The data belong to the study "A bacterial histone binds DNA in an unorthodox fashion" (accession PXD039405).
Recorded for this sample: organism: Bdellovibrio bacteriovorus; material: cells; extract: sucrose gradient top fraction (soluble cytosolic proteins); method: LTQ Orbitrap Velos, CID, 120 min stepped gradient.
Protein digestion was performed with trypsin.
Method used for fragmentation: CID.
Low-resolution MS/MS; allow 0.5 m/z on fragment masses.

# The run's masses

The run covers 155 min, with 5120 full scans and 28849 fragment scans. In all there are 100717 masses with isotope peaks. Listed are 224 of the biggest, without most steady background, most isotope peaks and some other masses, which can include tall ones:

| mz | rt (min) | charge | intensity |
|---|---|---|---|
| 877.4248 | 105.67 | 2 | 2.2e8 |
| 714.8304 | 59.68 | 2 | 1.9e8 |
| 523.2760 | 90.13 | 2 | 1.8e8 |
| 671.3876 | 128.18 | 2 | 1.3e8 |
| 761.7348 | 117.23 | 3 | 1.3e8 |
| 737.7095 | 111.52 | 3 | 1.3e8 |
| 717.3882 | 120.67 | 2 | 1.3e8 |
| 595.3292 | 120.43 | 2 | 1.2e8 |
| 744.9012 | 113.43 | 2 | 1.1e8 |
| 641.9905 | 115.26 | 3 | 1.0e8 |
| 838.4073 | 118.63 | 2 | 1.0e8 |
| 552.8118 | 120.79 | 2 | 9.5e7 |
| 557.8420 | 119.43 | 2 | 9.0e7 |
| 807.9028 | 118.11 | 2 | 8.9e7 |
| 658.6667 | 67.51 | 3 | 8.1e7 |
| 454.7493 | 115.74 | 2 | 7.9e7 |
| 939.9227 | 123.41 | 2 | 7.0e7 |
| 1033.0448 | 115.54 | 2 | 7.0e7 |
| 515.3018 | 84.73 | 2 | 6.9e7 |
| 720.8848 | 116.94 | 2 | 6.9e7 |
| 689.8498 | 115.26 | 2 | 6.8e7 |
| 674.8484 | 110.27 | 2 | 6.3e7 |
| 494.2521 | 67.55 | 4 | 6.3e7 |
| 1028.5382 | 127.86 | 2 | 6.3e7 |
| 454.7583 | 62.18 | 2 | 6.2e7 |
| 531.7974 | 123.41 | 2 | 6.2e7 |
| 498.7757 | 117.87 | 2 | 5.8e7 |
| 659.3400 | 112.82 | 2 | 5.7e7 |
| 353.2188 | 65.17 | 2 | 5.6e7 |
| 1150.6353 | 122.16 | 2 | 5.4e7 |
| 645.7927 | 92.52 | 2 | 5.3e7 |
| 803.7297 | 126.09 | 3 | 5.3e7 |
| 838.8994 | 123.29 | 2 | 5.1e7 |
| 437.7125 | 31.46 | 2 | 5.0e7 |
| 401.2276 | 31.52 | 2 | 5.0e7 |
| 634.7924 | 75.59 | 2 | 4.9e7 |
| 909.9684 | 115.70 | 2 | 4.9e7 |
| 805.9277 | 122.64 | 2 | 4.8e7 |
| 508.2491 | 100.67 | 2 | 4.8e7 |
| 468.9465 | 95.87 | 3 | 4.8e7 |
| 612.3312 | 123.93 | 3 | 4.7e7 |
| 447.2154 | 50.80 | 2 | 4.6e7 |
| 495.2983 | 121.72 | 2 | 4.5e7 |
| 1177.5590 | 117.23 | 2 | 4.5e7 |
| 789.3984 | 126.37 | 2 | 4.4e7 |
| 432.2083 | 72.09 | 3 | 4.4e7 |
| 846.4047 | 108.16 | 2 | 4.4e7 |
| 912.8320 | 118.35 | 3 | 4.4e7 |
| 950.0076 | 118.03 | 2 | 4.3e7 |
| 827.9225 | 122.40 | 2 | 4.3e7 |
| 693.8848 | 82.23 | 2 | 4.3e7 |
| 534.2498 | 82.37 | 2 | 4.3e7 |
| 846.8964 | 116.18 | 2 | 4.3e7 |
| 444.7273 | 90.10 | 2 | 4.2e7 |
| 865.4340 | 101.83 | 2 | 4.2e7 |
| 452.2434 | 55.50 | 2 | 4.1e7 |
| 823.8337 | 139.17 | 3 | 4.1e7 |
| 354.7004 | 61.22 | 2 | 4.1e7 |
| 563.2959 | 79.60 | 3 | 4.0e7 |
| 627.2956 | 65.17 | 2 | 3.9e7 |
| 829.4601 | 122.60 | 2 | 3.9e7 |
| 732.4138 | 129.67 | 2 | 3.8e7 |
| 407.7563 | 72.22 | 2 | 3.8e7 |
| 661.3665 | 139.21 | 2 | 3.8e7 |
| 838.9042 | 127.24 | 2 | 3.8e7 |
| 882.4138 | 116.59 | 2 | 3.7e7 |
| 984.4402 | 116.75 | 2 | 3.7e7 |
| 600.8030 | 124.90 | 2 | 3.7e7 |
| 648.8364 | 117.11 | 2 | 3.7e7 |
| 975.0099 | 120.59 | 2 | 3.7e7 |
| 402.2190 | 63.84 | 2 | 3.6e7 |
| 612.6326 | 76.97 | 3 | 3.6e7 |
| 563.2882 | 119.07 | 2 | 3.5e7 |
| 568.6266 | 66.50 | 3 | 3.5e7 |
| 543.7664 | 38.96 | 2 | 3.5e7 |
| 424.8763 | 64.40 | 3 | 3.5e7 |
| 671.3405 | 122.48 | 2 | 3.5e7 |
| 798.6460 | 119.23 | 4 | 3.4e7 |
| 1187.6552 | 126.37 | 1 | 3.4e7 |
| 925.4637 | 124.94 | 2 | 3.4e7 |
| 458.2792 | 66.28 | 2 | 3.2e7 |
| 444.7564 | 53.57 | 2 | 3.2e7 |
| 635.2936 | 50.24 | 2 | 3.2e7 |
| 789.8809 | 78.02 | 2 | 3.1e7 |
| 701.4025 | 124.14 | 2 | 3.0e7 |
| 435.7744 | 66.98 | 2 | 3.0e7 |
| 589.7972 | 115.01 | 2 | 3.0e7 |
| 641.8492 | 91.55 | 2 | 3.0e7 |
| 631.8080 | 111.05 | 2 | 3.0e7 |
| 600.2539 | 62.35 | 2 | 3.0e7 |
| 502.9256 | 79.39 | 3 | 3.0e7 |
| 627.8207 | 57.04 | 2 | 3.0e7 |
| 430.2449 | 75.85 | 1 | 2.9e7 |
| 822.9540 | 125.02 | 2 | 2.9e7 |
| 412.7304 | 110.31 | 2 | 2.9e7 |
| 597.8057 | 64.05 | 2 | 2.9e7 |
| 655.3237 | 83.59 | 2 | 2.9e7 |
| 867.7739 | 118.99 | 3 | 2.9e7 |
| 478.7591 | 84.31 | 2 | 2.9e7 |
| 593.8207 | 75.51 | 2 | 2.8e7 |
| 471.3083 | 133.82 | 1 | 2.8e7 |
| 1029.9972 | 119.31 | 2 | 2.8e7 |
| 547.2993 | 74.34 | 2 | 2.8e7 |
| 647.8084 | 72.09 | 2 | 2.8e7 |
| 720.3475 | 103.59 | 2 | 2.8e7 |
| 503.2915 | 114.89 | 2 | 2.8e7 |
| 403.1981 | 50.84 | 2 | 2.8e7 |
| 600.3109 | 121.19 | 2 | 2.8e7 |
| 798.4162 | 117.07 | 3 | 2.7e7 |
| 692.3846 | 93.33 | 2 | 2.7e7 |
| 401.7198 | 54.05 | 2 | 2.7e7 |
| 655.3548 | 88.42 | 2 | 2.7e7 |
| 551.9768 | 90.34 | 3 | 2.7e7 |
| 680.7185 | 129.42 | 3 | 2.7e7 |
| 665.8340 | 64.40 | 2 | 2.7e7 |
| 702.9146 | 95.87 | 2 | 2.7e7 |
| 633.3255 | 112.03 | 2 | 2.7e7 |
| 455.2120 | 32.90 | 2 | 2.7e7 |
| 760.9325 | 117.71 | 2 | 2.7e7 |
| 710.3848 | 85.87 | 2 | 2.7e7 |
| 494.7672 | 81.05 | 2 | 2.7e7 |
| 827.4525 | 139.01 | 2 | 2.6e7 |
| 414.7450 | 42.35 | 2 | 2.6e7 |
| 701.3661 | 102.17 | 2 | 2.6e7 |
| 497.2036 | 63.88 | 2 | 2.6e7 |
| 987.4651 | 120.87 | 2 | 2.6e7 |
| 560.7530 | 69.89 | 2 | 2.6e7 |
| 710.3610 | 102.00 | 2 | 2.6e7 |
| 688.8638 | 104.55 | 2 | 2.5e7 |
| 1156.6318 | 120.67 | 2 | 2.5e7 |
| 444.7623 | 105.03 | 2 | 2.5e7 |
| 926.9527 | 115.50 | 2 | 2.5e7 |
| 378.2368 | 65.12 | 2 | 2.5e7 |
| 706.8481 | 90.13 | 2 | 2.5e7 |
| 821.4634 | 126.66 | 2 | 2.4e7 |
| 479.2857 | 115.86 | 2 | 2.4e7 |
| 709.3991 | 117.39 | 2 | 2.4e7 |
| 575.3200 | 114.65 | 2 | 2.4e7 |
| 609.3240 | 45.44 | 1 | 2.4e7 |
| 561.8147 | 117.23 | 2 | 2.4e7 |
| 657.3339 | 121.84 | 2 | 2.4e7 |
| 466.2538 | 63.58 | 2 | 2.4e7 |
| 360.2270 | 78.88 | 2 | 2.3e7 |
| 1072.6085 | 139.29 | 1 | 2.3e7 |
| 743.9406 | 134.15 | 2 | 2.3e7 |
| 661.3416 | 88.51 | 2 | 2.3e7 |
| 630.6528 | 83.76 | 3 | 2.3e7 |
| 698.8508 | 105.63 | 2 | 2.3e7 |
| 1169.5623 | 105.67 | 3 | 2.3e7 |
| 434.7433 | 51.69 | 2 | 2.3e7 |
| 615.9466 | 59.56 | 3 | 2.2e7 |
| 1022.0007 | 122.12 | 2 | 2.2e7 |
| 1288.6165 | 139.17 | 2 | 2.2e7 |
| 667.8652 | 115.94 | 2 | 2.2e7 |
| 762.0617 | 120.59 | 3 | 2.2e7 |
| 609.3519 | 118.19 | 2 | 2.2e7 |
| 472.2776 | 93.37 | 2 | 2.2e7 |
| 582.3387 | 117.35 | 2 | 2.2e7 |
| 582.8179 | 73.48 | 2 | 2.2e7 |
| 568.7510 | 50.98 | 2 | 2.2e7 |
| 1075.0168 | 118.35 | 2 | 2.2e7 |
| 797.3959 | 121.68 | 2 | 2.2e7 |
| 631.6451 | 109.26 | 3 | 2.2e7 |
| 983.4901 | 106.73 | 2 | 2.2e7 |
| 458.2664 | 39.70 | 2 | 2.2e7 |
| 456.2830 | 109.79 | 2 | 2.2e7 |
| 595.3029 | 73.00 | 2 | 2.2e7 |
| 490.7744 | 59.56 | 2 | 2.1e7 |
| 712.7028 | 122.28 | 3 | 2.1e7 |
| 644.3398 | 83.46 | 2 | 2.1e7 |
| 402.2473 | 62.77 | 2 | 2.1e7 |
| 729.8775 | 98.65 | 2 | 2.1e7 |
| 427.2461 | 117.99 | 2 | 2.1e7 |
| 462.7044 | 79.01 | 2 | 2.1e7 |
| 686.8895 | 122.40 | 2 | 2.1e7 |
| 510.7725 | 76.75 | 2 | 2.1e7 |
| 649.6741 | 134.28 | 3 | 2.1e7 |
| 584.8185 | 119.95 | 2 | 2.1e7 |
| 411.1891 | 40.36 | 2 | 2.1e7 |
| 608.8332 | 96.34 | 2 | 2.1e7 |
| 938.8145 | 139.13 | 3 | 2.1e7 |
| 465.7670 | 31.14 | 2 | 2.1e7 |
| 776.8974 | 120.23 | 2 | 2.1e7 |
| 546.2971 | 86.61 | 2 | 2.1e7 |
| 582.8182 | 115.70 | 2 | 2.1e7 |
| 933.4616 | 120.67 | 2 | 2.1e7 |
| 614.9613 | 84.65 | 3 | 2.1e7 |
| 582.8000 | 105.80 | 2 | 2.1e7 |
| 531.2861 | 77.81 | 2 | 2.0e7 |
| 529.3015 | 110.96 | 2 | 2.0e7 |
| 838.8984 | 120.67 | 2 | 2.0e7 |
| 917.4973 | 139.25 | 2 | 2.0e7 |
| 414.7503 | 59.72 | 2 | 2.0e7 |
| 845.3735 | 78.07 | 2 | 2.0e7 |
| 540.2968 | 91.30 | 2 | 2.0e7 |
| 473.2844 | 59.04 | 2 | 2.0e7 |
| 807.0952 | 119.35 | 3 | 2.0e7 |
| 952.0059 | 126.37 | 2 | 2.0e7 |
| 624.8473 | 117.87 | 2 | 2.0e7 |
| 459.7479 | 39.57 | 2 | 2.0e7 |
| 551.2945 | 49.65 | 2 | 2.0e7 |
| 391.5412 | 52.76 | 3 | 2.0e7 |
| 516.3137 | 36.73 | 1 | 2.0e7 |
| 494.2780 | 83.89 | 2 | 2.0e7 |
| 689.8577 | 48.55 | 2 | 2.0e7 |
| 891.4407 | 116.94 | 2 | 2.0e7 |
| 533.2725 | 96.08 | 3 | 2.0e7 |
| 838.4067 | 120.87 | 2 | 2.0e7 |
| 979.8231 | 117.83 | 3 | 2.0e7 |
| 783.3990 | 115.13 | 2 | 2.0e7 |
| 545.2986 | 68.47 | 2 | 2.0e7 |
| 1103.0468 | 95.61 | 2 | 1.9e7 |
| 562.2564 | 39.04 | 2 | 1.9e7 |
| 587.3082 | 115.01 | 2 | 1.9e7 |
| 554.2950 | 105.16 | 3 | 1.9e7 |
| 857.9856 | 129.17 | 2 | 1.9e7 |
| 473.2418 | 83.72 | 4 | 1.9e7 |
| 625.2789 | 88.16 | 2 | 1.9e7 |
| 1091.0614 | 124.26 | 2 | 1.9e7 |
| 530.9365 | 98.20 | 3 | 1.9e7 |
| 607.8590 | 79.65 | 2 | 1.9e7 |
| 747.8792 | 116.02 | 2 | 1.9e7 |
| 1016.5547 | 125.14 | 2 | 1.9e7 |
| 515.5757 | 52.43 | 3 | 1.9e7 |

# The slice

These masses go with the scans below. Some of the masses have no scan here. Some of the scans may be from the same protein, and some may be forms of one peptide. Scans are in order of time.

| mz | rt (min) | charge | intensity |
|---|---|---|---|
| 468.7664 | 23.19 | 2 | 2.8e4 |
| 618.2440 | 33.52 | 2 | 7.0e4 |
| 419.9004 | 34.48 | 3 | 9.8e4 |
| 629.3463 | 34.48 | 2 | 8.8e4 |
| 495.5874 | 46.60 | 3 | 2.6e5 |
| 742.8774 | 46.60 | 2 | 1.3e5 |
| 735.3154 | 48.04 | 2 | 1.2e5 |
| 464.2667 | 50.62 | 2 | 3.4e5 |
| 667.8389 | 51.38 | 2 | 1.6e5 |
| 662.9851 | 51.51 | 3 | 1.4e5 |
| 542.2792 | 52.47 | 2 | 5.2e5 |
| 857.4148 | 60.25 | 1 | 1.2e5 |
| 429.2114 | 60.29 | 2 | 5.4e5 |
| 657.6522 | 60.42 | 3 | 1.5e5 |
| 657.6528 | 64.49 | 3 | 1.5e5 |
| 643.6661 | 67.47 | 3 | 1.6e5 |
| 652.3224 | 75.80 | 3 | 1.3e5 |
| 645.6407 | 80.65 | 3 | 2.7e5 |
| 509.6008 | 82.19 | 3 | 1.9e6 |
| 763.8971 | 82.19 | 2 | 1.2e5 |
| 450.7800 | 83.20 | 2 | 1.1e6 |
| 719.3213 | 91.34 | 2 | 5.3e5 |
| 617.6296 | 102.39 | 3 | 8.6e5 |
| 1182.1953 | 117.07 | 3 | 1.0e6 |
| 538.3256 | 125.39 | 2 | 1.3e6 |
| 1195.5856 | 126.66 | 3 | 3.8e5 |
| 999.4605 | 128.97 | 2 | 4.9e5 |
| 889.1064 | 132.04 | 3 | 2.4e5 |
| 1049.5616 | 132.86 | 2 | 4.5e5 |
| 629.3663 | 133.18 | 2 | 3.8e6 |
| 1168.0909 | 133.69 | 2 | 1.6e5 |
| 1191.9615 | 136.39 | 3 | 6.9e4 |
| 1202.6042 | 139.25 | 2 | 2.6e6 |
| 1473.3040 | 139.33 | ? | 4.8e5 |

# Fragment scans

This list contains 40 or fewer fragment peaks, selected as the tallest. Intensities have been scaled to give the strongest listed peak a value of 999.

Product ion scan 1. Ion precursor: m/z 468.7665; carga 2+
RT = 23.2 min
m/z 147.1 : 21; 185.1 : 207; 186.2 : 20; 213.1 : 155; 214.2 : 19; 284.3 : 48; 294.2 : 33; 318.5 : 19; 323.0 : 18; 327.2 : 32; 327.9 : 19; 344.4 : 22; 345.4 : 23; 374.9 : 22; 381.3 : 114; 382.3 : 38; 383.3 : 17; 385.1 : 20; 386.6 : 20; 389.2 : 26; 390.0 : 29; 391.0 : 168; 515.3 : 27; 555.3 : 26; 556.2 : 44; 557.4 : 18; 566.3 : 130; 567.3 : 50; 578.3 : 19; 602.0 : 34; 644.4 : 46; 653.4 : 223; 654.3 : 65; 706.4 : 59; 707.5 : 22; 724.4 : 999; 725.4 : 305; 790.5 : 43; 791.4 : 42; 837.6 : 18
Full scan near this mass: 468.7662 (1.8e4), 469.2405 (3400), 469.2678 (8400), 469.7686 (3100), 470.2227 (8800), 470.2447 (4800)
Fragment ions: 147.1 y1, 185.1 a2, 213.1 b2, 327.2 y6^2, 381.3 y3, 382.3 y3 M+1, 556.2 b6, 557.4 b6 M+1, 566.3 y5, 567.3 y5 M+1, 653.4 y6 or b7, 706.4 y7-18, 707.5 y7-18 M+1, 724.4 y7, 725.4 y7 M+1, 790.5 b8
Putative IDs:
1. VIASGQPHK (prob. 99%)

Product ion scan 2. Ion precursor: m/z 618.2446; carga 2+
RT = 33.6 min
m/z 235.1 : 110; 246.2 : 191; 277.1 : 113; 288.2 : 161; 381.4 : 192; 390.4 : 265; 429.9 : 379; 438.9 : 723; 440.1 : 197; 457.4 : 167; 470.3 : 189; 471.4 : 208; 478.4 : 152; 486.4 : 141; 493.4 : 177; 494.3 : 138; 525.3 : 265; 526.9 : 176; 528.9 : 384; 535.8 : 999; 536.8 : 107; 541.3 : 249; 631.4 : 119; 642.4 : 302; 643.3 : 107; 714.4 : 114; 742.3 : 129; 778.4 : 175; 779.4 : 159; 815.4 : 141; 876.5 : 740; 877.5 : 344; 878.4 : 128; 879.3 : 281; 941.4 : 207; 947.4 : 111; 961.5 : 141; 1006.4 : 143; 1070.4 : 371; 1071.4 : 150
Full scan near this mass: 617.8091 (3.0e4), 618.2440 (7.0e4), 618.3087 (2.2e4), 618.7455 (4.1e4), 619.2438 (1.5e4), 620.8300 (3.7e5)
Fragment ions: none
Putative IDs: no reliable match

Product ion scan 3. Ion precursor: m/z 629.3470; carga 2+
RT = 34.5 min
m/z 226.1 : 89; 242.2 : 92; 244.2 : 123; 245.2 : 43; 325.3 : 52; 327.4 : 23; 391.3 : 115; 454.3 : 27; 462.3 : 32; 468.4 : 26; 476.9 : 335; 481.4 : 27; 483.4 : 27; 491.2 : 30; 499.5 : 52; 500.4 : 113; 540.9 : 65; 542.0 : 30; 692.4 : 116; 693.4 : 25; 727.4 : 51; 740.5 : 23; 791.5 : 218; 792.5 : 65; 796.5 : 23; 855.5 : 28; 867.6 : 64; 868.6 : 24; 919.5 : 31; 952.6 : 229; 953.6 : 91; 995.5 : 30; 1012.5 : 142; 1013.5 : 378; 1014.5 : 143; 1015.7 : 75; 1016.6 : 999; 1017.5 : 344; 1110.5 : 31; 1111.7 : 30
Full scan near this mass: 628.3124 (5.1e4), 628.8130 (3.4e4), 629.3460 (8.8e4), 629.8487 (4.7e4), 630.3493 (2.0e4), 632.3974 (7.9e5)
Fragment ions: 242.2 b2, 391.3 y3, 462.3 y4, 692.4 y6, 693.4 y6 M+1, 791.5 y7, 792.5 y7 M+1, 796.5 b7, 867.6 b8, 868.6 b8 M+1, 919.5 y8, 1016.6 y9, 1017.5 y9 M+1, 1111.7 b10
Putative IDs:
1. IKPQVETAPM(ox)K (prob. 98%)

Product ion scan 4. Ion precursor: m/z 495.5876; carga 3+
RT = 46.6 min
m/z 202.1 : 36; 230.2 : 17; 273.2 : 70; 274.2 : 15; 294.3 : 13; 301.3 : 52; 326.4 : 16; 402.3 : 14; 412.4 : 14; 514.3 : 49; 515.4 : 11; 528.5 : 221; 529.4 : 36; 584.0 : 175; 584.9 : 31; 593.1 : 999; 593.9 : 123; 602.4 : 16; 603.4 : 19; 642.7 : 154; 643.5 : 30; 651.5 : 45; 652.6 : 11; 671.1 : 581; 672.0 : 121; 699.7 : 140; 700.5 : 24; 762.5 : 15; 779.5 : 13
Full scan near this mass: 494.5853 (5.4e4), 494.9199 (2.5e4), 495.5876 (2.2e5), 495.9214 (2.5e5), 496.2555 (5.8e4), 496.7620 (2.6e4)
Fragment ions: 202.1 b3, 273.2 a4, 301.3 b4, 514.3 y5, 515.4 y5 M+1, 528.5 y9^2, 584.0 y10-18^2, 593.1 y10^2, 642.7 y11^2, 651.5 y6, 652.6 y6 M+1, 671.1 y12^2, 699.7 y13^2
Putative IDs:
1. SGGVEYIQHPQAAK (prob. 99%)

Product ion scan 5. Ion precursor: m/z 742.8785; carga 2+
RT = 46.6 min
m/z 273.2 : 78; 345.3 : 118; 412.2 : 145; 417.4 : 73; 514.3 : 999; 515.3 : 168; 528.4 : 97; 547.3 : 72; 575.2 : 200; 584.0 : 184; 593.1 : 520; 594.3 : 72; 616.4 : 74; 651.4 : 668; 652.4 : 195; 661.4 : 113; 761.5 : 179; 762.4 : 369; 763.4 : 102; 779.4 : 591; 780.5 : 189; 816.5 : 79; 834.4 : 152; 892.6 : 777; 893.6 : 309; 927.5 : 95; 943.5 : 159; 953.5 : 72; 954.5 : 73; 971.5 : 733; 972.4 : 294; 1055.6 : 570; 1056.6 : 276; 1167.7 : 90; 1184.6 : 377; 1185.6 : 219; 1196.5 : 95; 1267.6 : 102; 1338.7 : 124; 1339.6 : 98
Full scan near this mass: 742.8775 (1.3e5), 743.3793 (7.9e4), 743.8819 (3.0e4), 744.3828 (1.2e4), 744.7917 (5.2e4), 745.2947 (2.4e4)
Same neutral mass as scan 4, at another charge and at about the same time. Recurring here: scan 4's y5, y6 and y9^2.
Fragment ions: 273.2 a4, 412.2 b5-18, 417.4 y4, 514.3 y5, 515.3 y5 M+1, 528.4 y9^2, 575.2 b6-18, 584.0 y10-18^2, 593.1 y10^2 or b6, 651.4 y6, 652.4 y6 M+1, 762.4 y7-17, 763.4 y7-17 M+1, 779.4 y7, 780.5 y7 M+1, 816.5 b8-18, 834.4 b8, 892.6 y8, 893.6 y8 M+1, 943.5 a9, 953.5 b9-18, 954.5 b9-17, 971.5 b9, 972.4 b9 M+1, 1055.6 y9, 1056.6 y9 M+1, 1184.6 y10, 1185.6 y10 M+1, 1196.5 b11, 1267.6 b12, 1338.7 b13, 1339.6 b13 M+1
Putative IDs:
1. SGGVEYIQHPQAAK (prob. 99%)

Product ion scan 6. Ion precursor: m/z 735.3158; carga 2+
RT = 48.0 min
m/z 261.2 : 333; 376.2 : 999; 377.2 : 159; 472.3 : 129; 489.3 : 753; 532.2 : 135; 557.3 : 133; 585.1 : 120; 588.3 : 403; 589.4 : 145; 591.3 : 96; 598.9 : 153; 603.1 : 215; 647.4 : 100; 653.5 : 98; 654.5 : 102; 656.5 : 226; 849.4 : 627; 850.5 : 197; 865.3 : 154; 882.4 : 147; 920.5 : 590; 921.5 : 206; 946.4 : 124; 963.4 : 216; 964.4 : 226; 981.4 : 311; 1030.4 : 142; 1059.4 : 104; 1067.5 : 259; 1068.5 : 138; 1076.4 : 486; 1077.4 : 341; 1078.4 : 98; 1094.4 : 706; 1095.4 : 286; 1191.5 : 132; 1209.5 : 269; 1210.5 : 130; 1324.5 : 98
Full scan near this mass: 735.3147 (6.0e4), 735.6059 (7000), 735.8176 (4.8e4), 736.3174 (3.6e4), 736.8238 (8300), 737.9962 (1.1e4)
Fragment ions: 261.2 y2, 376.2 y3, 377.2 y3 M+1, 472.3 y4-17, 489.3 y4, 532.2 b5-18, 588.3 y5, 589.4 y5 M+1, 598.9 y10^2, 647.4 y11-18^2, 656.5 y11^2, 849.4 y7, 850.5 y7 M+1, 865.3 b8-17, 882.4 b8, 920.5 y8, 921.5 y8 M+1, 963.4 b9-18, 964.4 b9-17, 981.4 b9, 1067.5 y9, 1068.5 y9 M+1, 1076.4 b10-18, 1077.4 b10-18 M+1, 1094.4 b10, 1095.4 b10 M+1, 1191.5 b11-18, 1209.5 b11, 1210.5 b11 M+1
Putative IDs:
1. GTDEM(ox)ANM(ox)VIDNK (prob. 99%)

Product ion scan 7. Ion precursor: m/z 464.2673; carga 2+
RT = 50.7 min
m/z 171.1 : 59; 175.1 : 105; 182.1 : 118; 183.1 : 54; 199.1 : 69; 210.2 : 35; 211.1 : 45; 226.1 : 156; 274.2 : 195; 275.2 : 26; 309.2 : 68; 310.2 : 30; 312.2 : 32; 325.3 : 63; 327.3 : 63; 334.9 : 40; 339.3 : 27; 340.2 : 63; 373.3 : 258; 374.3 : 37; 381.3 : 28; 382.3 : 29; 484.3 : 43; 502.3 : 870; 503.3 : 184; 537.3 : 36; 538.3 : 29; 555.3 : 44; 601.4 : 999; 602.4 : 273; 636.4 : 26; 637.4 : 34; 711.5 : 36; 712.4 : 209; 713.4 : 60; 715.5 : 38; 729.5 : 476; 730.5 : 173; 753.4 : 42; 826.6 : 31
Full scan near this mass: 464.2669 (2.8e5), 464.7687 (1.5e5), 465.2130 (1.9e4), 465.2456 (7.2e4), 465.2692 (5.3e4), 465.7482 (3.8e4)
Fragment ions: 171.1 a2, 175.1 y1, 182.1 b2-17, 199.1 b2, 274.2 y2, 309.2 b3-18, 327.3 b3, 373.3 y3, 374.3 y3 M+1, 484.3 y4-18, 502.3 y4, 503.3 y4 M+1, 537.3 b5-18, 555.3 b5, 601.4 y5, 602.4 y5 M+1, 636.4 b6-18, 637.4 b6-17, 711.5 y6-18, 712.4 y6-17, 713.4 y6-17 M+1, 729.5 y6, 730.5 y6 M+1, 753.4 b7, 826.6 y7
Putative IDs:
1. TPQVEVVR (prob. 99%)

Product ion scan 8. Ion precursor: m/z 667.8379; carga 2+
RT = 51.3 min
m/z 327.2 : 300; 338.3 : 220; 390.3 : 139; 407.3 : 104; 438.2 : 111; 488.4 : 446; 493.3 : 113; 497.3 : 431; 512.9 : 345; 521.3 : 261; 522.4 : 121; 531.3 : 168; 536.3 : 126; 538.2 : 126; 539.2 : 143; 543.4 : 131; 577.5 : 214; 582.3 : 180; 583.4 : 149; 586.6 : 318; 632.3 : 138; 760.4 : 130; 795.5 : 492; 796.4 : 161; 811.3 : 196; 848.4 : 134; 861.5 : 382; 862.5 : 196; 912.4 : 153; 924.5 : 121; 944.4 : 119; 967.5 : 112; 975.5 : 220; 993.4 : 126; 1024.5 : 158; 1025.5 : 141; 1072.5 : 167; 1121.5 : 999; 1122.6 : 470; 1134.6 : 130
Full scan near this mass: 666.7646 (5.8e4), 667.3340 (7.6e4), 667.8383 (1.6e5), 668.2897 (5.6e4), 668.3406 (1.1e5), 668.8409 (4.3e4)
Fragment ions: 407.3 b5-18, 512.9 y9^2, 531.3 y4, 632.3 y5, 795.5 y6, 796.4 y6 M+1, 967.5 y8, 1024.5 y9, 1121.5 y10, 1122.6 y10 M+1
Putative IDs:
1. NVPGGDYTIRDK (prob. 95%)

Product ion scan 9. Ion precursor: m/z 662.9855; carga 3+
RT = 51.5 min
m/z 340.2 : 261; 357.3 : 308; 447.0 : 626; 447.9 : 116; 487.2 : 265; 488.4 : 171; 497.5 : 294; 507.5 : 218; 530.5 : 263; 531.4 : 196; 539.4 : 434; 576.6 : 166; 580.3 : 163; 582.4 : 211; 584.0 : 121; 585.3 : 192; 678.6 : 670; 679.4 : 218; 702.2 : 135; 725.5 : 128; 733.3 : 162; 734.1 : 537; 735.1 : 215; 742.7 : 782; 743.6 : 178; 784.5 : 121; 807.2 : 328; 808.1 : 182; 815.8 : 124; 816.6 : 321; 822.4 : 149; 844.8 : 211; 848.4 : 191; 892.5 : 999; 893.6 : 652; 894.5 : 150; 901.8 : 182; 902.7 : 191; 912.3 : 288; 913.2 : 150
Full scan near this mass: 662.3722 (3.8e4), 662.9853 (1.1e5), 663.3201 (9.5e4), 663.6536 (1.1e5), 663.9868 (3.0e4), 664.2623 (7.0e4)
Fragment ions: 340.2 b5-17 or y3-17, 357.3 y3, 487.2 b6-17, 497.5 y9^2, 539.4 b11-18^2, 678.6 y12^2, 742.7 y13^2, 807.2 b16-18^2 or y14-18^2, 815.8 b16^2 or y14^2, 844.8 y15^2, 848.4 b9-18, 892.5 y8, 893.6 y8 M+1, 901.8 y17^2
Putative IDs:
1. QGGGGM(ox)QSM(ox)QTPTSHLPIK (prob. 90%)

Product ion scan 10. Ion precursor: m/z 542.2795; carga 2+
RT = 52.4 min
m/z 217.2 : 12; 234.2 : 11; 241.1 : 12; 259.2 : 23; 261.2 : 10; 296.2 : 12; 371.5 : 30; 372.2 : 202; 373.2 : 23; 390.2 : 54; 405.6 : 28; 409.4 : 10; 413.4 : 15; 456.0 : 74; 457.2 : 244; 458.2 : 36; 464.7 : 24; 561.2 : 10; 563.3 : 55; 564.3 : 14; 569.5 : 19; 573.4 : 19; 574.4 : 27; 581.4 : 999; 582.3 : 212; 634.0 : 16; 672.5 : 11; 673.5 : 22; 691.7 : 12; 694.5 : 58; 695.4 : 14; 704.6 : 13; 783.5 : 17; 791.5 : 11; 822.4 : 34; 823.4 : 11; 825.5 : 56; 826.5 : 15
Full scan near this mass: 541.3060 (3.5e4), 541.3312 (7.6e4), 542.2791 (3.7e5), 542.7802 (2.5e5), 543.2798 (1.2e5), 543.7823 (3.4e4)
Fragment ions: 259.2 b2, 372.2 b3-18, 373.2 b3-18 M+1, 390.2 b3, 563.3 y5-18, 581.4 y5, 694.5 y6, 822.4 a7, 825.5 y7, 826.5 y7 M+1
Putative IDs:
1. EEMIPLHSK (prob. 99%)

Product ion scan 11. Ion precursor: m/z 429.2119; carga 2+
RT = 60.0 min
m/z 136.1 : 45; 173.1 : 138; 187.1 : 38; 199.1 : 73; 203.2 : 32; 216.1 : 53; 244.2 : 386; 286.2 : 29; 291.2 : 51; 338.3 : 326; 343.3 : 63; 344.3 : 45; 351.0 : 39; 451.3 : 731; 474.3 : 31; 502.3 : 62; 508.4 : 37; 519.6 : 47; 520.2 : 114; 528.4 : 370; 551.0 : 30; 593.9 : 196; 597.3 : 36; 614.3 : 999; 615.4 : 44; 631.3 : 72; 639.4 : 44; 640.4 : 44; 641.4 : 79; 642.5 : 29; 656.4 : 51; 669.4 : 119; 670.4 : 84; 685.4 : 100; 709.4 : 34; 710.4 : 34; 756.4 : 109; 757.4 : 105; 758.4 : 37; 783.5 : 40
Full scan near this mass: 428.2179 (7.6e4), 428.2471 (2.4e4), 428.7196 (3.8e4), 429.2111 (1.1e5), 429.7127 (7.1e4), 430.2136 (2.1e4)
Fragment ions: 136.1 immonium Y, 173.1 b2, 216.1 a3, 244.2 b3, 338.3 y2, 343.3 y5^2, 451.3 y3, 502.3 b5-18, 520.2 b5, 597.3 y4-17, 614.3 y4, 615.4 y4 M+1, 685.4 y5
Putative IDs:
1. DGAYIYR (prob. 99%)

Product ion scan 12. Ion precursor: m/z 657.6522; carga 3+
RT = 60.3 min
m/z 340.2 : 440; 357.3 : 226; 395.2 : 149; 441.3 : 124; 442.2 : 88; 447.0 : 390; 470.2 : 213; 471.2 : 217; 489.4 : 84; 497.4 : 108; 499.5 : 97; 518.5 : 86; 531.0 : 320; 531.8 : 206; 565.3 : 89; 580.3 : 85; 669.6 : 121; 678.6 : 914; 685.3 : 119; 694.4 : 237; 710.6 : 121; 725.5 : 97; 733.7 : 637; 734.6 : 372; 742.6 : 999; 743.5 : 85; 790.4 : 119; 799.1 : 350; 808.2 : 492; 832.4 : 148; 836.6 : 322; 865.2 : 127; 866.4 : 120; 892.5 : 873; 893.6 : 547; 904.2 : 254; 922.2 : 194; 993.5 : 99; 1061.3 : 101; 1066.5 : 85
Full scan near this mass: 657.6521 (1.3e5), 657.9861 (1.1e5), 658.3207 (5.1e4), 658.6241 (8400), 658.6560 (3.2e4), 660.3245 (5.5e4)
Compared with scan 9, this peptide measures about 16.00 Da lighter. Recurring here: that scan's y3, y8, y9^2, y12^2 and y13^2. Shifted by that mass, divided by the ion's charge: scan 9's y15^2 to 836.6.
Fragment ions: 357.3 y3, 470.2 y4, 471.2 b6-17, 497.4 y9^2, 678.6 y12^2, 685.3 b8-18, 694.4 y6, 742.6 y13^2, 799.1 b16-18^2 or y14-18^2, 808.2 y14^2 or b16^2, 836.6 y15^2, 865.2 y16^2, 892.5 y8, 922.2 y18^2, 993.5 y9
Putative IDs:
1. QGGGGMQSM(ox)QTPTSHLPIK (prob. 95%)

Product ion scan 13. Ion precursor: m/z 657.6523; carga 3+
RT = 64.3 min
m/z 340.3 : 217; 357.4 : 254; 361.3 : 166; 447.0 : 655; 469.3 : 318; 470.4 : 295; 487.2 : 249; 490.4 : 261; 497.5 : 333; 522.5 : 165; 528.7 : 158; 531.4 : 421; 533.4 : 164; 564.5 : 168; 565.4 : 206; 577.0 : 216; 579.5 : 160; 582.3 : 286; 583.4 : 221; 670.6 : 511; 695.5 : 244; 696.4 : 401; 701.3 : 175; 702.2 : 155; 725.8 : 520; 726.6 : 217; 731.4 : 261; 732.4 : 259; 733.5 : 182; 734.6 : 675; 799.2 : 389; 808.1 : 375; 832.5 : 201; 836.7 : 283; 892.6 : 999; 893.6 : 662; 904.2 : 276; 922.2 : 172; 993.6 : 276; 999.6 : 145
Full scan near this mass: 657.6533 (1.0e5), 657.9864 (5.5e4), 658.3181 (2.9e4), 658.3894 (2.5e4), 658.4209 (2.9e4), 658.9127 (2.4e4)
The same precursor as scan 12, but 4 min later. A modification may sit on another residue here, which would move the fragments between the two sites. Recurring here: scan 12's y3, y4, y8, y9, y9^2, y15^2 and y18^2.
Fragment ions: 340.3 y3-17 or b5-17, 357.4 y3, 447.0 y8^2, 470.4 y4, 487.2 b6-17, 497.5 y9^2, 531.4 b11-18^2, 577.0 y16^3, 670.6 y12^2, 701.3 b8-18, 734.6 y13^2, 808.1 y14^2 or b16^2, 836.7 y15^2, 892.6 y8, 922.2 y18^2, 993.6 y9
Putative IDs:
1. QGGGGM(ox)QSMQTPTSHLPIK (prob. 99%)

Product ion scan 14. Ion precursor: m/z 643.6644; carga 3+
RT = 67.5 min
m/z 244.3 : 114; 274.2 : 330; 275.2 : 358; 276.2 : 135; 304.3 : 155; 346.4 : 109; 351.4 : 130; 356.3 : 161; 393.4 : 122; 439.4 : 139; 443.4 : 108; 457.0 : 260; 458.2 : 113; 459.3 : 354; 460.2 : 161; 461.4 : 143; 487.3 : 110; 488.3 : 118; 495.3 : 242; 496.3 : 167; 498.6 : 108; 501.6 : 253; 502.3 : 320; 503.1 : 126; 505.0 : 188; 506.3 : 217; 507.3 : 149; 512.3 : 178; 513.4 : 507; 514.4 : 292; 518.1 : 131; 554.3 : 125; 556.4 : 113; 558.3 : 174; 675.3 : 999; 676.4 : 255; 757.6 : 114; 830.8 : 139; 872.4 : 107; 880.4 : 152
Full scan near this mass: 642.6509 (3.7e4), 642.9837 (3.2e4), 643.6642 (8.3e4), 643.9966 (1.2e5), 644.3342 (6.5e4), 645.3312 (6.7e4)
Fragment ions: none
Putative IDs: not identified

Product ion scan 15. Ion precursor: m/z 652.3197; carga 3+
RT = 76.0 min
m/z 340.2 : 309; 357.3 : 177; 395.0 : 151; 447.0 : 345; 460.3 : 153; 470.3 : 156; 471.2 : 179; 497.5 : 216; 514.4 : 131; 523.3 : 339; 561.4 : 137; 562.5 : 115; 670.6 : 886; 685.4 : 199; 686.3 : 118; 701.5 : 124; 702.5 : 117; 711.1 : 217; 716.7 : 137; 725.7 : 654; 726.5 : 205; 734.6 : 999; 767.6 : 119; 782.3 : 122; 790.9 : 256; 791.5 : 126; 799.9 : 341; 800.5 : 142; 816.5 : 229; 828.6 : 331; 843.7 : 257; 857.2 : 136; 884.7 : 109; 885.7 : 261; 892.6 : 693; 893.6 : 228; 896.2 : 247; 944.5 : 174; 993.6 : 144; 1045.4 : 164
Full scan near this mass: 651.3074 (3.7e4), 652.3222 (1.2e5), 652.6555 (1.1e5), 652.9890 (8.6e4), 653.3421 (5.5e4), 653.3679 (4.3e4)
Relative to scan 12, the neutral mass is about 16.00 Da lighter. Shared peaks include that scan's y3, y4, y8, y9 and y9^2. Shifted by that mass, divided by the ion's charge: that scan's y12^2 to 670.6, y13^2 to 734.6, y15^2 to 828.6, y16^2 to 857.2.
Fragment ions: 340.2 b5-17 or y3-17, 357.3 y3, 447.0 y8^2, 470.3 y4, 471.2 b6-17, 497.5 y9^2, 523.3 b11-18^2, 561.4 y10^2, 670.6 y12^2, 685.4 b8-18, 734.6 y13^2, 799.9 b16^2 or y14^2, 828.6 y15^2, 857.2 y16^2, 885.7 y17^2, 892.6 y8, 893.6 y8 M+1, 896.2 b18-18^2, 993.6 y9
Putative IDs:
1. QGGGGMQSMQTPTSHLPIK (prob. 99%)

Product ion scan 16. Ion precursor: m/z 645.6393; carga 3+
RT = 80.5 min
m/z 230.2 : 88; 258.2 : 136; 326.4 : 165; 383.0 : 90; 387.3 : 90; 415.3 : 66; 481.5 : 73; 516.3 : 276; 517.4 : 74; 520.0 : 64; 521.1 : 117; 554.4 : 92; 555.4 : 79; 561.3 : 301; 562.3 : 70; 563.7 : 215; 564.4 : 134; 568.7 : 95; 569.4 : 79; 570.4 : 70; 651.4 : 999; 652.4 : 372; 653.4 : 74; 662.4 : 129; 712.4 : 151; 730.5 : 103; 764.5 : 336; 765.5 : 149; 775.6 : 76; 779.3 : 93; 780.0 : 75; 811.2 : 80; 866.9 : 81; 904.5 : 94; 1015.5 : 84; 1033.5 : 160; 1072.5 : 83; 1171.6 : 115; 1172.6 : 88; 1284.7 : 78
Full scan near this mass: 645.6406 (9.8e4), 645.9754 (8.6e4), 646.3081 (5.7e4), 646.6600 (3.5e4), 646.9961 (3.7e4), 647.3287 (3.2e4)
Fragment ions: 326.4 y5^2, 383.0 y6^2, 415.3 b4-18, 554.4 y4, 651.4 y5, 652.4 y5 M+1, 764.5 y6, 765.5 y6 M+1, 866.9 y14^2, 1072.5 b9, 1171.6 b10, 1172.6 b10 M+1, 1284.7 b11
Putative IDs:
1. MAETHPYNQVIPYTDR (prob. 90%)

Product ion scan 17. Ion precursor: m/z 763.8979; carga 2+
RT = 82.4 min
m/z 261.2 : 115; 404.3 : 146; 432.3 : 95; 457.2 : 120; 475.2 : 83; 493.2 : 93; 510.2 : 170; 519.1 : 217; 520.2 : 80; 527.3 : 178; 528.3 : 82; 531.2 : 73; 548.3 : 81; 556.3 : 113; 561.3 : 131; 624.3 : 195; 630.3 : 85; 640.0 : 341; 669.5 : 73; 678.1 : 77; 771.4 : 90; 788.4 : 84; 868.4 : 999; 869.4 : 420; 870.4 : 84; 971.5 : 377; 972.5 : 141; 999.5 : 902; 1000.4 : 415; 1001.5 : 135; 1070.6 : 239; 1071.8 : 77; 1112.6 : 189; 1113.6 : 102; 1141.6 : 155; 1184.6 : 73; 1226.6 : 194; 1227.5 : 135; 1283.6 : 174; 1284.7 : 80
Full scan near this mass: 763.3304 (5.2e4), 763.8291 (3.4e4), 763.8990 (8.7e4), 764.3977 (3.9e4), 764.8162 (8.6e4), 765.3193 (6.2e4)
Fragment ions: 457.2 b4, 556.3 b5, 640.0 y12^2, 971.5 y9, 972.5 y9 M+1, 1070.6 y10, 1071.8 y10 M+1, 1141.6 y11, 1184.6 b11, 1283.6 b12, 1284.7 b12 M+1
Putative IDs:
1. FTHAVGDDVIEVPK (prob. 99%)

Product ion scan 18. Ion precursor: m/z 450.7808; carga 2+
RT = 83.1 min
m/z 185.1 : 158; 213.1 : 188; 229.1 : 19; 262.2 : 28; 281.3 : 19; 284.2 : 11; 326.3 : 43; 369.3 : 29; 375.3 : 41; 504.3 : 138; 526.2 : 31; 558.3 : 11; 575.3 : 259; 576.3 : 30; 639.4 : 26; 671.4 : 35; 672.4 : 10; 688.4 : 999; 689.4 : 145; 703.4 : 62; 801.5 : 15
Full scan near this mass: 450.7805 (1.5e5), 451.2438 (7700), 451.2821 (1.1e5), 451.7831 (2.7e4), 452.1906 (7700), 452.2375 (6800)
Fragment ions: 185.1 a2, 213.1 b2, 262.2 y2, 326.3 b3, 369.3 a4, 375.3 y3, 504.3 y4, 526.2 b5, 558.3 y5-17, 575.3 y5, 576.3 y5 M+1, 639.4 b6, 671.4 y6-17, 672.4 y6-17 M+1, 688.4 y6, 689.4 y6 M+1, 801.5 y7
Putative IDs:
1. VILAELSR (prob. 99%)

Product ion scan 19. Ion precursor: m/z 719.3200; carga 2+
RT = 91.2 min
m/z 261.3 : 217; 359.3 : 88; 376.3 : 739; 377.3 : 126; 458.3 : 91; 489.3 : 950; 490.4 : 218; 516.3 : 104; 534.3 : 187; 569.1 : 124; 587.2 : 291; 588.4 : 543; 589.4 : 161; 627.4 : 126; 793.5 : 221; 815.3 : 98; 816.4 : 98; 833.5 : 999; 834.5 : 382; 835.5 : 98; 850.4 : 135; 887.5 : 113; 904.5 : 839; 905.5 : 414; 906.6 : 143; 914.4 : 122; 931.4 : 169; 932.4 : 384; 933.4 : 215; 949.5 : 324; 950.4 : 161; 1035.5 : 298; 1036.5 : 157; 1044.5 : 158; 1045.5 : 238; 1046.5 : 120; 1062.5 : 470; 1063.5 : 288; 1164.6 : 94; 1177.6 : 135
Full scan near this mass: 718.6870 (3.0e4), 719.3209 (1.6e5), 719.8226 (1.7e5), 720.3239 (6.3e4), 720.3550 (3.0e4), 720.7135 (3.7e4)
Relative to scan 6, this peptide measures about 31.99 Da lighter. The peaks in common include that scan's y2, y3, y4 and y5. Moved by the same mass: scan 6's b8 to 850.4, b9 to 949.5, b10 to 1062.5, b11 to 1177.6, y9 to 1035.5.
Fragment ions: 261.3 y2, 359.3 y3-17, 376.3 y3, 377.3 y3 M+1, 489.3 y4, 490.4 y4 M+1, 516.3 b5-18, 534.3 b5, 587.2 b6-18, 588.4 y5, 589.4 y5 M+1, 833.5 y7, 834.5 y7 M+1, 850.4 b8, 887.5 y8-17, 904.5 y8, 905.5 y8 M+1, 931.4 b9-18, 932.4 b9-17, 933.4 b9-17 M+1, 949.5 b9, 950.4 b9 M+1, 1035.5 y9, 1036.5 y9 M+1, 1044.5 b10-18, 1045.5 b10-17, 1046.5 b10-17 M+1, 1062.5 b10, 1063.5 b10 M+1, 1164.6 y10, 1177.6 b11
Putative IDs:
1. GTDEMANMVIDNK (prob. 99%)

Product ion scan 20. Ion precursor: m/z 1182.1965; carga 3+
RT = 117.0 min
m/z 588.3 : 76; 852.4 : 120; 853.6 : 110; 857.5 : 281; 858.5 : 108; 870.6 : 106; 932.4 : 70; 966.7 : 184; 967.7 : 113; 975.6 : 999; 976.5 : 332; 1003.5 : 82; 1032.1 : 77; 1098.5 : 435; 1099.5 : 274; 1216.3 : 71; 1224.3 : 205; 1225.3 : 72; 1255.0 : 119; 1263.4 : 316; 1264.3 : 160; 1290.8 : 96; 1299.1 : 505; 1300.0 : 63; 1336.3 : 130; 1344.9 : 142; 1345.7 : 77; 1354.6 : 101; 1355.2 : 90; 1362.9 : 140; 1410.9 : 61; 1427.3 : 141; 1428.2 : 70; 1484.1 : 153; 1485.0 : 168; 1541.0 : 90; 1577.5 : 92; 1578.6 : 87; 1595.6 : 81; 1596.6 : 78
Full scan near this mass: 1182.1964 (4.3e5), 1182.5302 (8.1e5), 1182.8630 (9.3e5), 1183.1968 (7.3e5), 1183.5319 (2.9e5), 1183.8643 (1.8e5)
Fragment ions: 588.3 y5, 857.5 y8, 858.5 y8 M+1, 870.6 y16^2, 932.4 b8-17, 966.7 y18-18^2, 975.6 y18^2, 1003.5 b9-17, 1032.1 y19^2, 1098.5 y11, 1099.5 y11 M+1, 1224.3 b21^2, 1263.4 y23^2 or b11-18, 1344.9 b24^2, 1362.9 y25^2, 1484.1 y27^2, 1541.0 y28^2, 1577.5 b14-18, 1595.6 b14, 1596.6 b14 M+1
Putative IDs:
1. DYDANNQQAC(cam)TNSLPIHFNNEPGSPGDVLNDK (prob. 90%)

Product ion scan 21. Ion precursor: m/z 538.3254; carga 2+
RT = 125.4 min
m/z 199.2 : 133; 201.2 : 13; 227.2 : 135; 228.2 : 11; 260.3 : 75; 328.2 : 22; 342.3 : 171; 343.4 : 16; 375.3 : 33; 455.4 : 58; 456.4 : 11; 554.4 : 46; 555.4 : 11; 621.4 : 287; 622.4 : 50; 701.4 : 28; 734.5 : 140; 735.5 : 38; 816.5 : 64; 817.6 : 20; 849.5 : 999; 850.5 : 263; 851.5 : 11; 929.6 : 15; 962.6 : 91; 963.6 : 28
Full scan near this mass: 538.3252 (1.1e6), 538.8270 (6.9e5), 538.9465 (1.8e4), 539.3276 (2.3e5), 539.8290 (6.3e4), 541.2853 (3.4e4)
Fragment ions: 199.2 a2, 227.2 b2, 260.3 y2, 342.3 b3, 375.3 y3, 455.4 b4, 456.4 b4 M+1, 554.4 b5, 555.4 b5 M+1, 621.4 y5, 622.4 y5 M+1, 701.4 b6, 734.5 y6, 735.5 y6 M+1, 816.5 b7, 817.6 b7 M+1, 849.5 y7, 850.5 y7 M+1, 929.6 b8, 962.6 y8, 963.6 y8 M+1
Putative IDs:
1. ILDIVFDIK (prob. 99%)

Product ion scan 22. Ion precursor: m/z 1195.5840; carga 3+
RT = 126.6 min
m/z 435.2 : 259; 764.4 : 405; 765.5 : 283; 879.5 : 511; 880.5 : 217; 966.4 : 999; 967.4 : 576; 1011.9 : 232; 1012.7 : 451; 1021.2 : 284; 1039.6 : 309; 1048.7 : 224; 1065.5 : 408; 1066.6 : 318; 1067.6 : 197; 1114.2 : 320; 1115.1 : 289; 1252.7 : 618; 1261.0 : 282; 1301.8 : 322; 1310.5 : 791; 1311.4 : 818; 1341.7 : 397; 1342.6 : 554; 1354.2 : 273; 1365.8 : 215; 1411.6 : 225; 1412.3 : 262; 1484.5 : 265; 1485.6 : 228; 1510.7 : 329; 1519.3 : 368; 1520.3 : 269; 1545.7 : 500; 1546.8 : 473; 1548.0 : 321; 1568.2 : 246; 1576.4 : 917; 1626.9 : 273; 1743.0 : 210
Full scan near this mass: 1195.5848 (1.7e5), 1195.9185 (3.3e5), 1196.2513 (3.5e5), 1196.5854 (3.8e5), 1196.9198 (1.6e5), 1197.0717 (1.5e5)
Fragment ions: 435.2 y3, 764.4 y7, 879.5 y8, 880.5 y8 M+1, 966.4 y9, 967.4 y9 M+1, 1011.9 b20-18^2 or b20-17^2, 1065.5 y10, 1066.6 y10 M+1, 1261.0 b24^2, 1310.5 b25^2, 1341.7 y12, 1411.6 b27^2, 1545.7 y14, 1546.8 y14 M+1, 1626.9 b16
Putative IDs:
1. GLRPPVGEVYDATEAANGELGFYLVSDGSANPYR (prob. 90%)

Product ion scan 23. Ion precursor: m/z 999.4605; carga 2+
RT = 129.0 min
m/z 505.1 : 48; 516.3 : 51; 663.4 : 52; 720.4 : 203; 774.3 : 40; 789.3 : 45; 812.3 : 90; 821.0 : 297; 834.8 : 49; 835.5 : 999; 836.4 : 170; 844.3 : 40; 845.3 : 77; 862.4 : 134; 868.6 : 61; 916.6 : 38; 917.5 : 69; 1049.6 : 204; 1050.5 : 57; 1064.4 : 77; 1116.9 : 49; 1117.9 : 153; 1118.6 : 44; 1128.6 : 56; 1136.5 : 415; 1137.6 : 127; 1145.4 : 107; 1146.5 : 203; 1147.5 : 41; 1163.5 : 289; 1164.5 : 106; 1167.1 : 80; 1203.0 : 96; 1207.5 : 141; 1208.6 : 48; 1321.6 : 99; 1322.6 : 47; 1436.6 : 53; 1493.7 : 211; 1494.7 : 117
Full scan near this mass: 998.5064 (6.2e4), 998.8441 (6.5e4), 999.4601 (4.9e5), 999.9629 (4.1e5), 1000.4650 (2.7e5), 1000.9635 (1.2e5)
Fragment ions: 505.1 b4, 516.3 y4, 663.4 y5, 720.4 y6, 774.3 b7-17, 821.0 y15^2, 835.5 y7, 836.4 y7 M+1, 844.3 b8-18, 845.3 b8-17, 862.4 b8, 868.6 y16-18^2, 916.6 y8-18, 917.5 y8-17, 1049.6 y9, 1050.5 y9 M+1, 1064.4 b10, 1118.6 y10-18, 1136.5 y10, 1137.6 y10 M+1, 1145.4 b11-18, 1146.5 b11-17, 1147.5 b11-17 M+1, 1163.5 b11, 1164.5 b11 M+1, 1207.5 y11, 1208.6 y11 M+1, 1321.6 y12, 1322.6 y12 M+1, 1436.6 y13, 1493.7 y14, 1494.7 y14 M+1
Putative IDs:
1. DELFGDNASDVN(deam)GFEVLR (prob. 98%)

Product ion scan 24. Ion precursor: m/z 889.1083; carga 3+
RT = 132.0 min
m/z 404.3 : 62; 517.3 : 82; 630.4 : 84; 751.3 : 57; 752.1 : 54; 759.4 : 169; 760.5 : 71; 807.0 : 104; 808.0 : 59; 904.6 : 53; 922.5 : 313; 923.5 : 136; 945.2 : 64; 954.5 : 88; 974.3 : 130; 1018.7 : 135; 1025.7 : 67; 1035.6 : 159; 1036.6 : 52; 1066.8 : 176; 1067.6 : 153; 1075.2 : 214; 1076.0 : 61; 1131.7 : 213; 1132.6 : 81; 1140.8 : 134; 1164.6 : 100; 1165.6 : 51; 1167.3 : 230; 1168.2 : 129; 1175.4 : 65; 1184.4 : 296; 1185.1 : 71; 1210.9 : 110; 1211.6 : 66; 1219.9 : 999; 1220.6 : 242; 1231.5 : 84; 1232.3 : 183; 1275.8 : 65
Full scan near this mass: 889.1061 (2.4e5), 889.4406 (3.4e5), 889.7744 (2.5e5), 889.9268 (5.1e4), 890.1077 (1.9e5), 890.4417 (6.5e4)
Fragment ions: 404.3 y4, 517.3 y5, 630.4 y6, 751.3 b13^2, 759.4 y7, 760.5 y7 M+1, 807.0 b14-18^2, 904.6 y8-18, 922.5 y8, 923.5 y8 M+1, 945.2 b16-18^2, 974.3 y17^2, 1018.7 b17^2, 1035.6 y9, 1036.6 y9 M+1, 1066.8 y18^2 or b18-17^2, 1075.2 b18^2, 1131.7 b19^2 or y19-18^2, 1140.8 y19^2, 1164.6 y10, 1165.6 y10 M+1, 1167.3 b20^2, 1184.4 y20^2, 1219.9 y21^2, 1231.5 b21^2
Putative IDs:
1. VQASFWGTHVEMQELYELIAEGK (prob. 99%)

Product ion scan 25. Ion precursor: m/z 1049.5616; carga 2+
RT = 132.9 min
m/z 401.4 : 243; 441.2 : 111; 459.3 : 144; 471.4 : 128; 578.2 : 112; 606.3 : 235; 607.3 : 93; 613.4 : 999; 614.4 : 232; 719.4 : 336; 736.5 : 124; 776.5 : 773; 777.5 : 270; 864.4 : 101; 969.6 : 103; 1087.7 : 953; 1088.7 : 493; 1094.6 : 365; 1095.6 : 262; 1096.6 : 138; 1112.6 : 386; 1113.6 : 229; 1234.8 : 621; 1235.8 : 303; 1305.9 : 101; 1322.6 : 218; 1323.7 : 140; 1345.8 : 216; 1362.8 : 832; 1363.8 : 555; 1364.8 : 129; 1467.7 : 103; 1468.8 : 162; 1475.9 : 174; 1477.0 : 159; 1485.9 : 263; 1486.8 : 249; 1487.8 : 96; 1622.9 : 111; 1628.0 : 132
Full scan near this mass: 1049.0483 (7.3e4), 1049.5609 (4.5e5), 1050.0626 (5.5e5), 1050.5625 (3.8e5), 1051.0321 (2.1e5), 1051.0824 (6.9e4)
Fragment ions: 401.4 y3, 459.3 b4-17, 606.3 b5-17, 607.3 b5-17 M+1, 613.4 y5, 614.4 y5 M+1, 719.4 b6-17, 736.5 b6, 776.5 y6, 777.5 y6 M+1, 864.4 b7, 969.6 y8-17, 1087.7 y9, 1088.7 y9 M+1, 1094.6 b9-18, 1112.6 b9, 1113.6 b9 M+1, 1234.8 y10, 1235.8 y10 M+1, 1345.8 y11-17, 1362.8 y11, 1363.8 y11 M+1, 1467.7 b12-18, 1468.8 b12-17, 1475.9 y12, 1477.0 y12 M+1, 1485.9 b12, 1486.8 b12 M+1, 1622.9 y13
Putative IDs:
1. QLSM(ox)FIQFTPIYPDIIR (prob. 99%)

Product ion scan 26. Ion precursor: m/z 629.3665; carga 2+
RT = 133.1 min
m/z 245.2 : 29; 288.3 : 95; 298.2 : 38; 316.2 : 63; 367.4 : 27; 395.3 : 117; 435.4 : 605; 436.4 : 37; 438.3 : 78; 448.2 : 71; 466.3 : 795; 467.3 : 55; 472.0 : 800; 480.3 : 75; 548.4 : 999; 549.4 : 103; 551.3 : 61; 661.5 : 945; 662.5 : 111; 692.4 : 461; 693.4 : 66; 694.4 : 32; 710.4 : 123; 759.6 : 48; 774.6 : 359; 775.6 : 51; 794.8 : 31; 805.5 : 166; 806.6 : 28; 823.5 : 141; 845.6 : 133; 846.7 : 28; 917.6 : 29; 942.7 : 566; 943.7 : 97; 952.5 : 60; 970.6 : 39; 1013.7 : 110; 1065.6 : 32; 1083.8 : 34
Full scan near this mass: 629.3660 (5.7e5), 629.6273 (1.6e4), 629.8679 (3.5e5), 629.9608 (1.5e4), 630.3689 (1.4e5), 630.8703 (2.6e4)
Fragment ions: 245.2 b2, 288.3 y2, 298.2 b3-18, 316.2 b3, 395.3 b4-18, 435.4 y3, 436.4 y3 M+1, 466.3 b5-18, 467.3 b5-18 M+1, 472.0 y8^2, 548.4 y4, 549.4 y4 M+1, 661.5 y5, 662.5 y5 M+1, 692.4 b7-18, 693.4 b7-18 M+1, 710.4 b7, 774.6 y6, 775.6 y6 M+1, 805.5 b8-18, 806.6 b8-18 M+1, 823.5 b8, 845.6 y7, 846.7 y7 M+1, 942.7 y8, 943.7 y8 M+1, 952.5 b9-18, 970.6 b9, 1013.7 y9, 1065.6 b10-18, 1083.8 b10
Putative IDs:
1. EDAPALLLFLR (prob. 99%)

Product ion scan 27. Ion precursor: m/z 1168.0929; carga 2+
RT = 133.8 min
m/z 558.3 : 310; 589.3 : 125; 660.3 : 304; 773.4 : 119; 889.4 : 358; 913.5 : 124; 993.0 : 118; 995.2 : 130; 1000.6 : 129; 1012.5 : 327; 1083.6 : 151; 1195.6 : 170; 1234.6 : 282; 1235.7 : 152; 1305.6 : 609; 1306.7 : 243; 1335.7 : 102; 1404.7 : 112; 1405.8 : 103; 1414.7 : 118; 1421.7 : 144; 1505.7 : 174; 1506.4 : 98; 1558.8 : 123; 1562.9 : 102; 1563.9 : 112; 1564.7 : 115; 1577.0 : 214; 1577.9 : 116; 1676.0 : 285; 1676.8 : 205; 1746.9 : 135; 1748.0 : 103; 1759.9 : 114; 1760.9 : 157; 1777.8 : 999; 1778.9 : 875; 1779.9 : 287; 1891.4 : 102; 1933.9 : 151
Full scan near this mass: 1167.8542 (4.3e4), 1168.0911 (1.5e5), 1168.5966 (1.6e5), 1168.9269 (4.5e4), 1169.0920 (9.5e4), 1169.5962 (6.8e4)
Fragment ions: 589.3 y5, 660.3 y6, 773.4 y7, 913.5 b10-18, 1000.6 y9, 1012.5 b11-18, 1083.6 b12-18, 1234.6 y11, 1235.7 y11 M+1, 1305.6 y12, 1306.7 y12 M+1, 1335.7 b14, 1404.7 y13, 1405.8 y13 M+1, 1505.7 y14, 1558.8 y15-18, 1562.9 b16, 1563.9 b16 M+1, 1577.0 y15, 1577.9 y15 M+1, 1746.9 b18, 1748.0 b18 M+1, 1760.9 y17
Putative IDs:
1. GAM(ox)LADAIATVASM(ox)NLIAGELDR (prob. 90%)

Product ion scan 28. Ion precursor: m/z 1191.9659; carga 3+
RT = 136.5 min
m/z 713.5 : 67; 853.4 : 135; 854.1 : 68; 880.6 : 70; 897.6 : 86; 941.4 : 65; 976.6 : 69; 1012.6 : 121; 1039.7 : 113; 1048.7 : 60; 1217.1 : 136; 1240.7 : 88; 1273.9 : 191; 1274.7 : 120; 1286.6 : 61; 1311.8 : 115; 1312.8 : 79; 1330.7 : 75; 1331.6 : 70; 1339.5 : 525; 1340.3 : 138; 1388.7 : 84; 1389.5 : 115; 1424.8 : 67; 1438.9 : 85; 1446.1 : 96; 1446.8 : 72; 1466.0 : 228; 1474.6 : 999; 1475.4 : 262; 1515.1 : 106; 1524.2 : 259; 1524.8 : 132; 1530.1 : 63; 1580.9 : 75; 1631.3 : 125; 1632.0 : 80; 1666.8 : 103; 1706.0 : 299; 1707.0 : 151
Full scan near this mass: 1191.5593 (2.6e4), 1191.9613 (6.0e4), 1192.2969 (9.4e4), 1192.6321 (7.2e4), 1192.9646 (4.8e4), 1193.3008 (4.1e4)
Fragment ions: 713.5 y6, 880.6 b9-17, 897.6 b9, 1012.6 y9, 1039.7 y20^2, 1217.1 y24^2, 1240.7 y11, 1273.9 y25^2, 1286.6 b13, 1311.8 y12, 1312.8 y12 M+1, 1339.5 y26^2, 1388.7 y27^2, 1424.8 y13, 1446.1 y28^2, 1474.6 y29^2, 1524.2 y30^2, 1631.3 y32^2, 1666.8 y33^2, 1706.0 y16, 1707.0 y16 M+1
Putative IDs:
1. NQATLVGNVMNGSPIGDSIPALLALDAEVHLQSTK (prob. 99%)

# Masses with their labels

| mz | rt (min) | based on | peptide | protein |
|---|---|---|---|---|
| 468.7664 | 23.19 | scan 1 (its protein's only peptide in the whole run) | VIASGQPHK | PrpF family protein (Q6MJD8) (rests on one peptide) |
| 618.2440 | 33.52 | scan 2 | no label | - |
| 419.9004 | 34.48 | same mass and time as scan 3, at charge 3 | IKPQVETAPM(ox)K | adh |
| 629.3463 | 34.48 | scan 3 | IKPQVETAPM(ox)K | adh |
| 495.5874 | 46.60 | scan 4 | SGGVEYIQHPQAAK | Outer membrane protein beta-barrel domain-containing protein (Q6MQI0) |
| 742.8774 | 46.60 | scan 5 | SGGVEYIQHPQAAK | Outer membrane protein beta-barrel domain-containing protein (Q6MQI0) |
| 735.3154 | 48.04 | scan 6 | GTDEM(ox)ANM(ox)VIDNK | nuoC |
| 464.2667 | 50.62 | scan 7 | TPQVEVVR | Outer membrane protein beta-barrel domain-containing protein (Q6MQI0) |
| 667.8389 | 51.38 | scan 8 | NVPGGDYTIRDK | nuoC |
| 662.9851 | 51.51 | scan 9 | QGGGGM(ox)QSM(ox)QTPTSHLPIK | secY |
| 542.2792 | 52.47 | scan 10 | EEMIPLHSK | frpC |
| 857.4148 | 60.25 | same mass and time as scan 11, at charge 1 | DGAYIYR | Outer membrane protein beta-barrel domain-containing protein (Q6MQI0) |
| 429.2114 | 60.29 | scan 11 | DGAYIYR | Outer membrane protein beta-barrel domain-containing protein (Q6MQI0) |
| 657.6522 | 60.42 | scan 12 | QGGGGMQSM(ox)QTPTSHLPIK | secY |
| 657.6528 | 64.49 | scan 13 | QGGGGM(ox)QSMQTPTSHLPIK | secY |
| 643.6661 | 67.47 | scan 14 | no label | - |
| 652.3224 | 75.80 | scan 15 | QGGGGMQSMQTPTSHLPIK | secY |
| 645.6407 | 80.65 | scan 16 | MAETHPYNQVIPYTDR | nuoC |
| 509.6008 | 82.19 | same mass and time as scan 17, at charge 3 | FTHAVGDDVIEVPK | nuoC |
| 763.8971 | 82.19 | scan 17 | FTHAVGDDVIEVPK | nuoC |
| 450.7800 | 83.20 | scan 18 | VILAELSR | nuoC |
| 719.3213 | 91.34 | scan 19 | GTDEMANMVIDNK | nuoC |
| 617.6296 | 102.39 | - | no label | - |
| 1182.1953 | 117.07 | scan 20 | DYDANNQQAC(cam)TNSLPIHFNNEPGSPGDVLNDK | nuoC |
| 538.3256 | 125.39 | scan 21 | ILDIVFDIK | Uncharacterized protein (Q6MGY9) |
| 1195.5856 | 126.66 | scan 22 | GLRPPVGEVYDATEAANGELGFYLVSDGSANPYR | nuoC |
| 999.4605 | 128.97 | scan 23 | DELFGDNASDVN(deam)GFEVLR | frpC |
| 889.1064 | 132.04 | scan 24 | VQASFWGTHVEMQELYELIAEGK | adh |
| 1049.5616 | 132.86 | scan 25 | QLSM(ox)FIQFTPIYPDIIR | Uncharacterized protein (Q6MGY9) |
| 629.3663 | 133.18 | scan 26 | EDAPALLLFLR | nuoC |
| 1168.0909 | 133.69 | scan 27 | GAM(ox)LADAIATVASM(ox)NLIAGELDR | nuoC |
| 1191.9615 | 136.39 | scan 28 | NQATLVGNVMNGSPIGDSIPALLALDAEVHLQSTK | xdhA |
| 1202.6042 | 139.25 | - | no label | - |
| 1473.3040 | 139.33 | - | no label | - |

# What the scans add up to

- Scans 3 and 24: 2 peptides of Putative alcohol dehydrogenase I (adh, Q6MJG4). These scans cover residues 277-310 of its 332 residues.
- Scans 4, 5, 7 and 11: 3 peptides of Outer membrane protein beta-barrel domain-containing protein (Bd0486, Q6MQI0). These scans cover residues 111-118, 122-135 and 143-149 of its 356 residues.
- Scans 6, 8, 16, 17, 18, 19, 20, 22, 26 and 27: 9 peptides of NADH-quinone oxidoreductase subunit C/D (nuoC, Q6MIR5). These scans cover residues 22-46, 144-175, 220-235, 269-276, 351-363, 447-458, 485-518 and 538-560 of its 560 residues.
- Scans 10 and 23: 2 peptides of Hemolysin-type calcium binding protein / bacteriocin (frpC, Q6ML14). These scans cover residues 302-319 and 354-362 of its 418 residues.
- Scans 21 and 25: 2 peptides of Uncharacterized protein (Bd3776, Q6MGY9). These scans cover residues 104-112 and 161-177 of its 279 residues.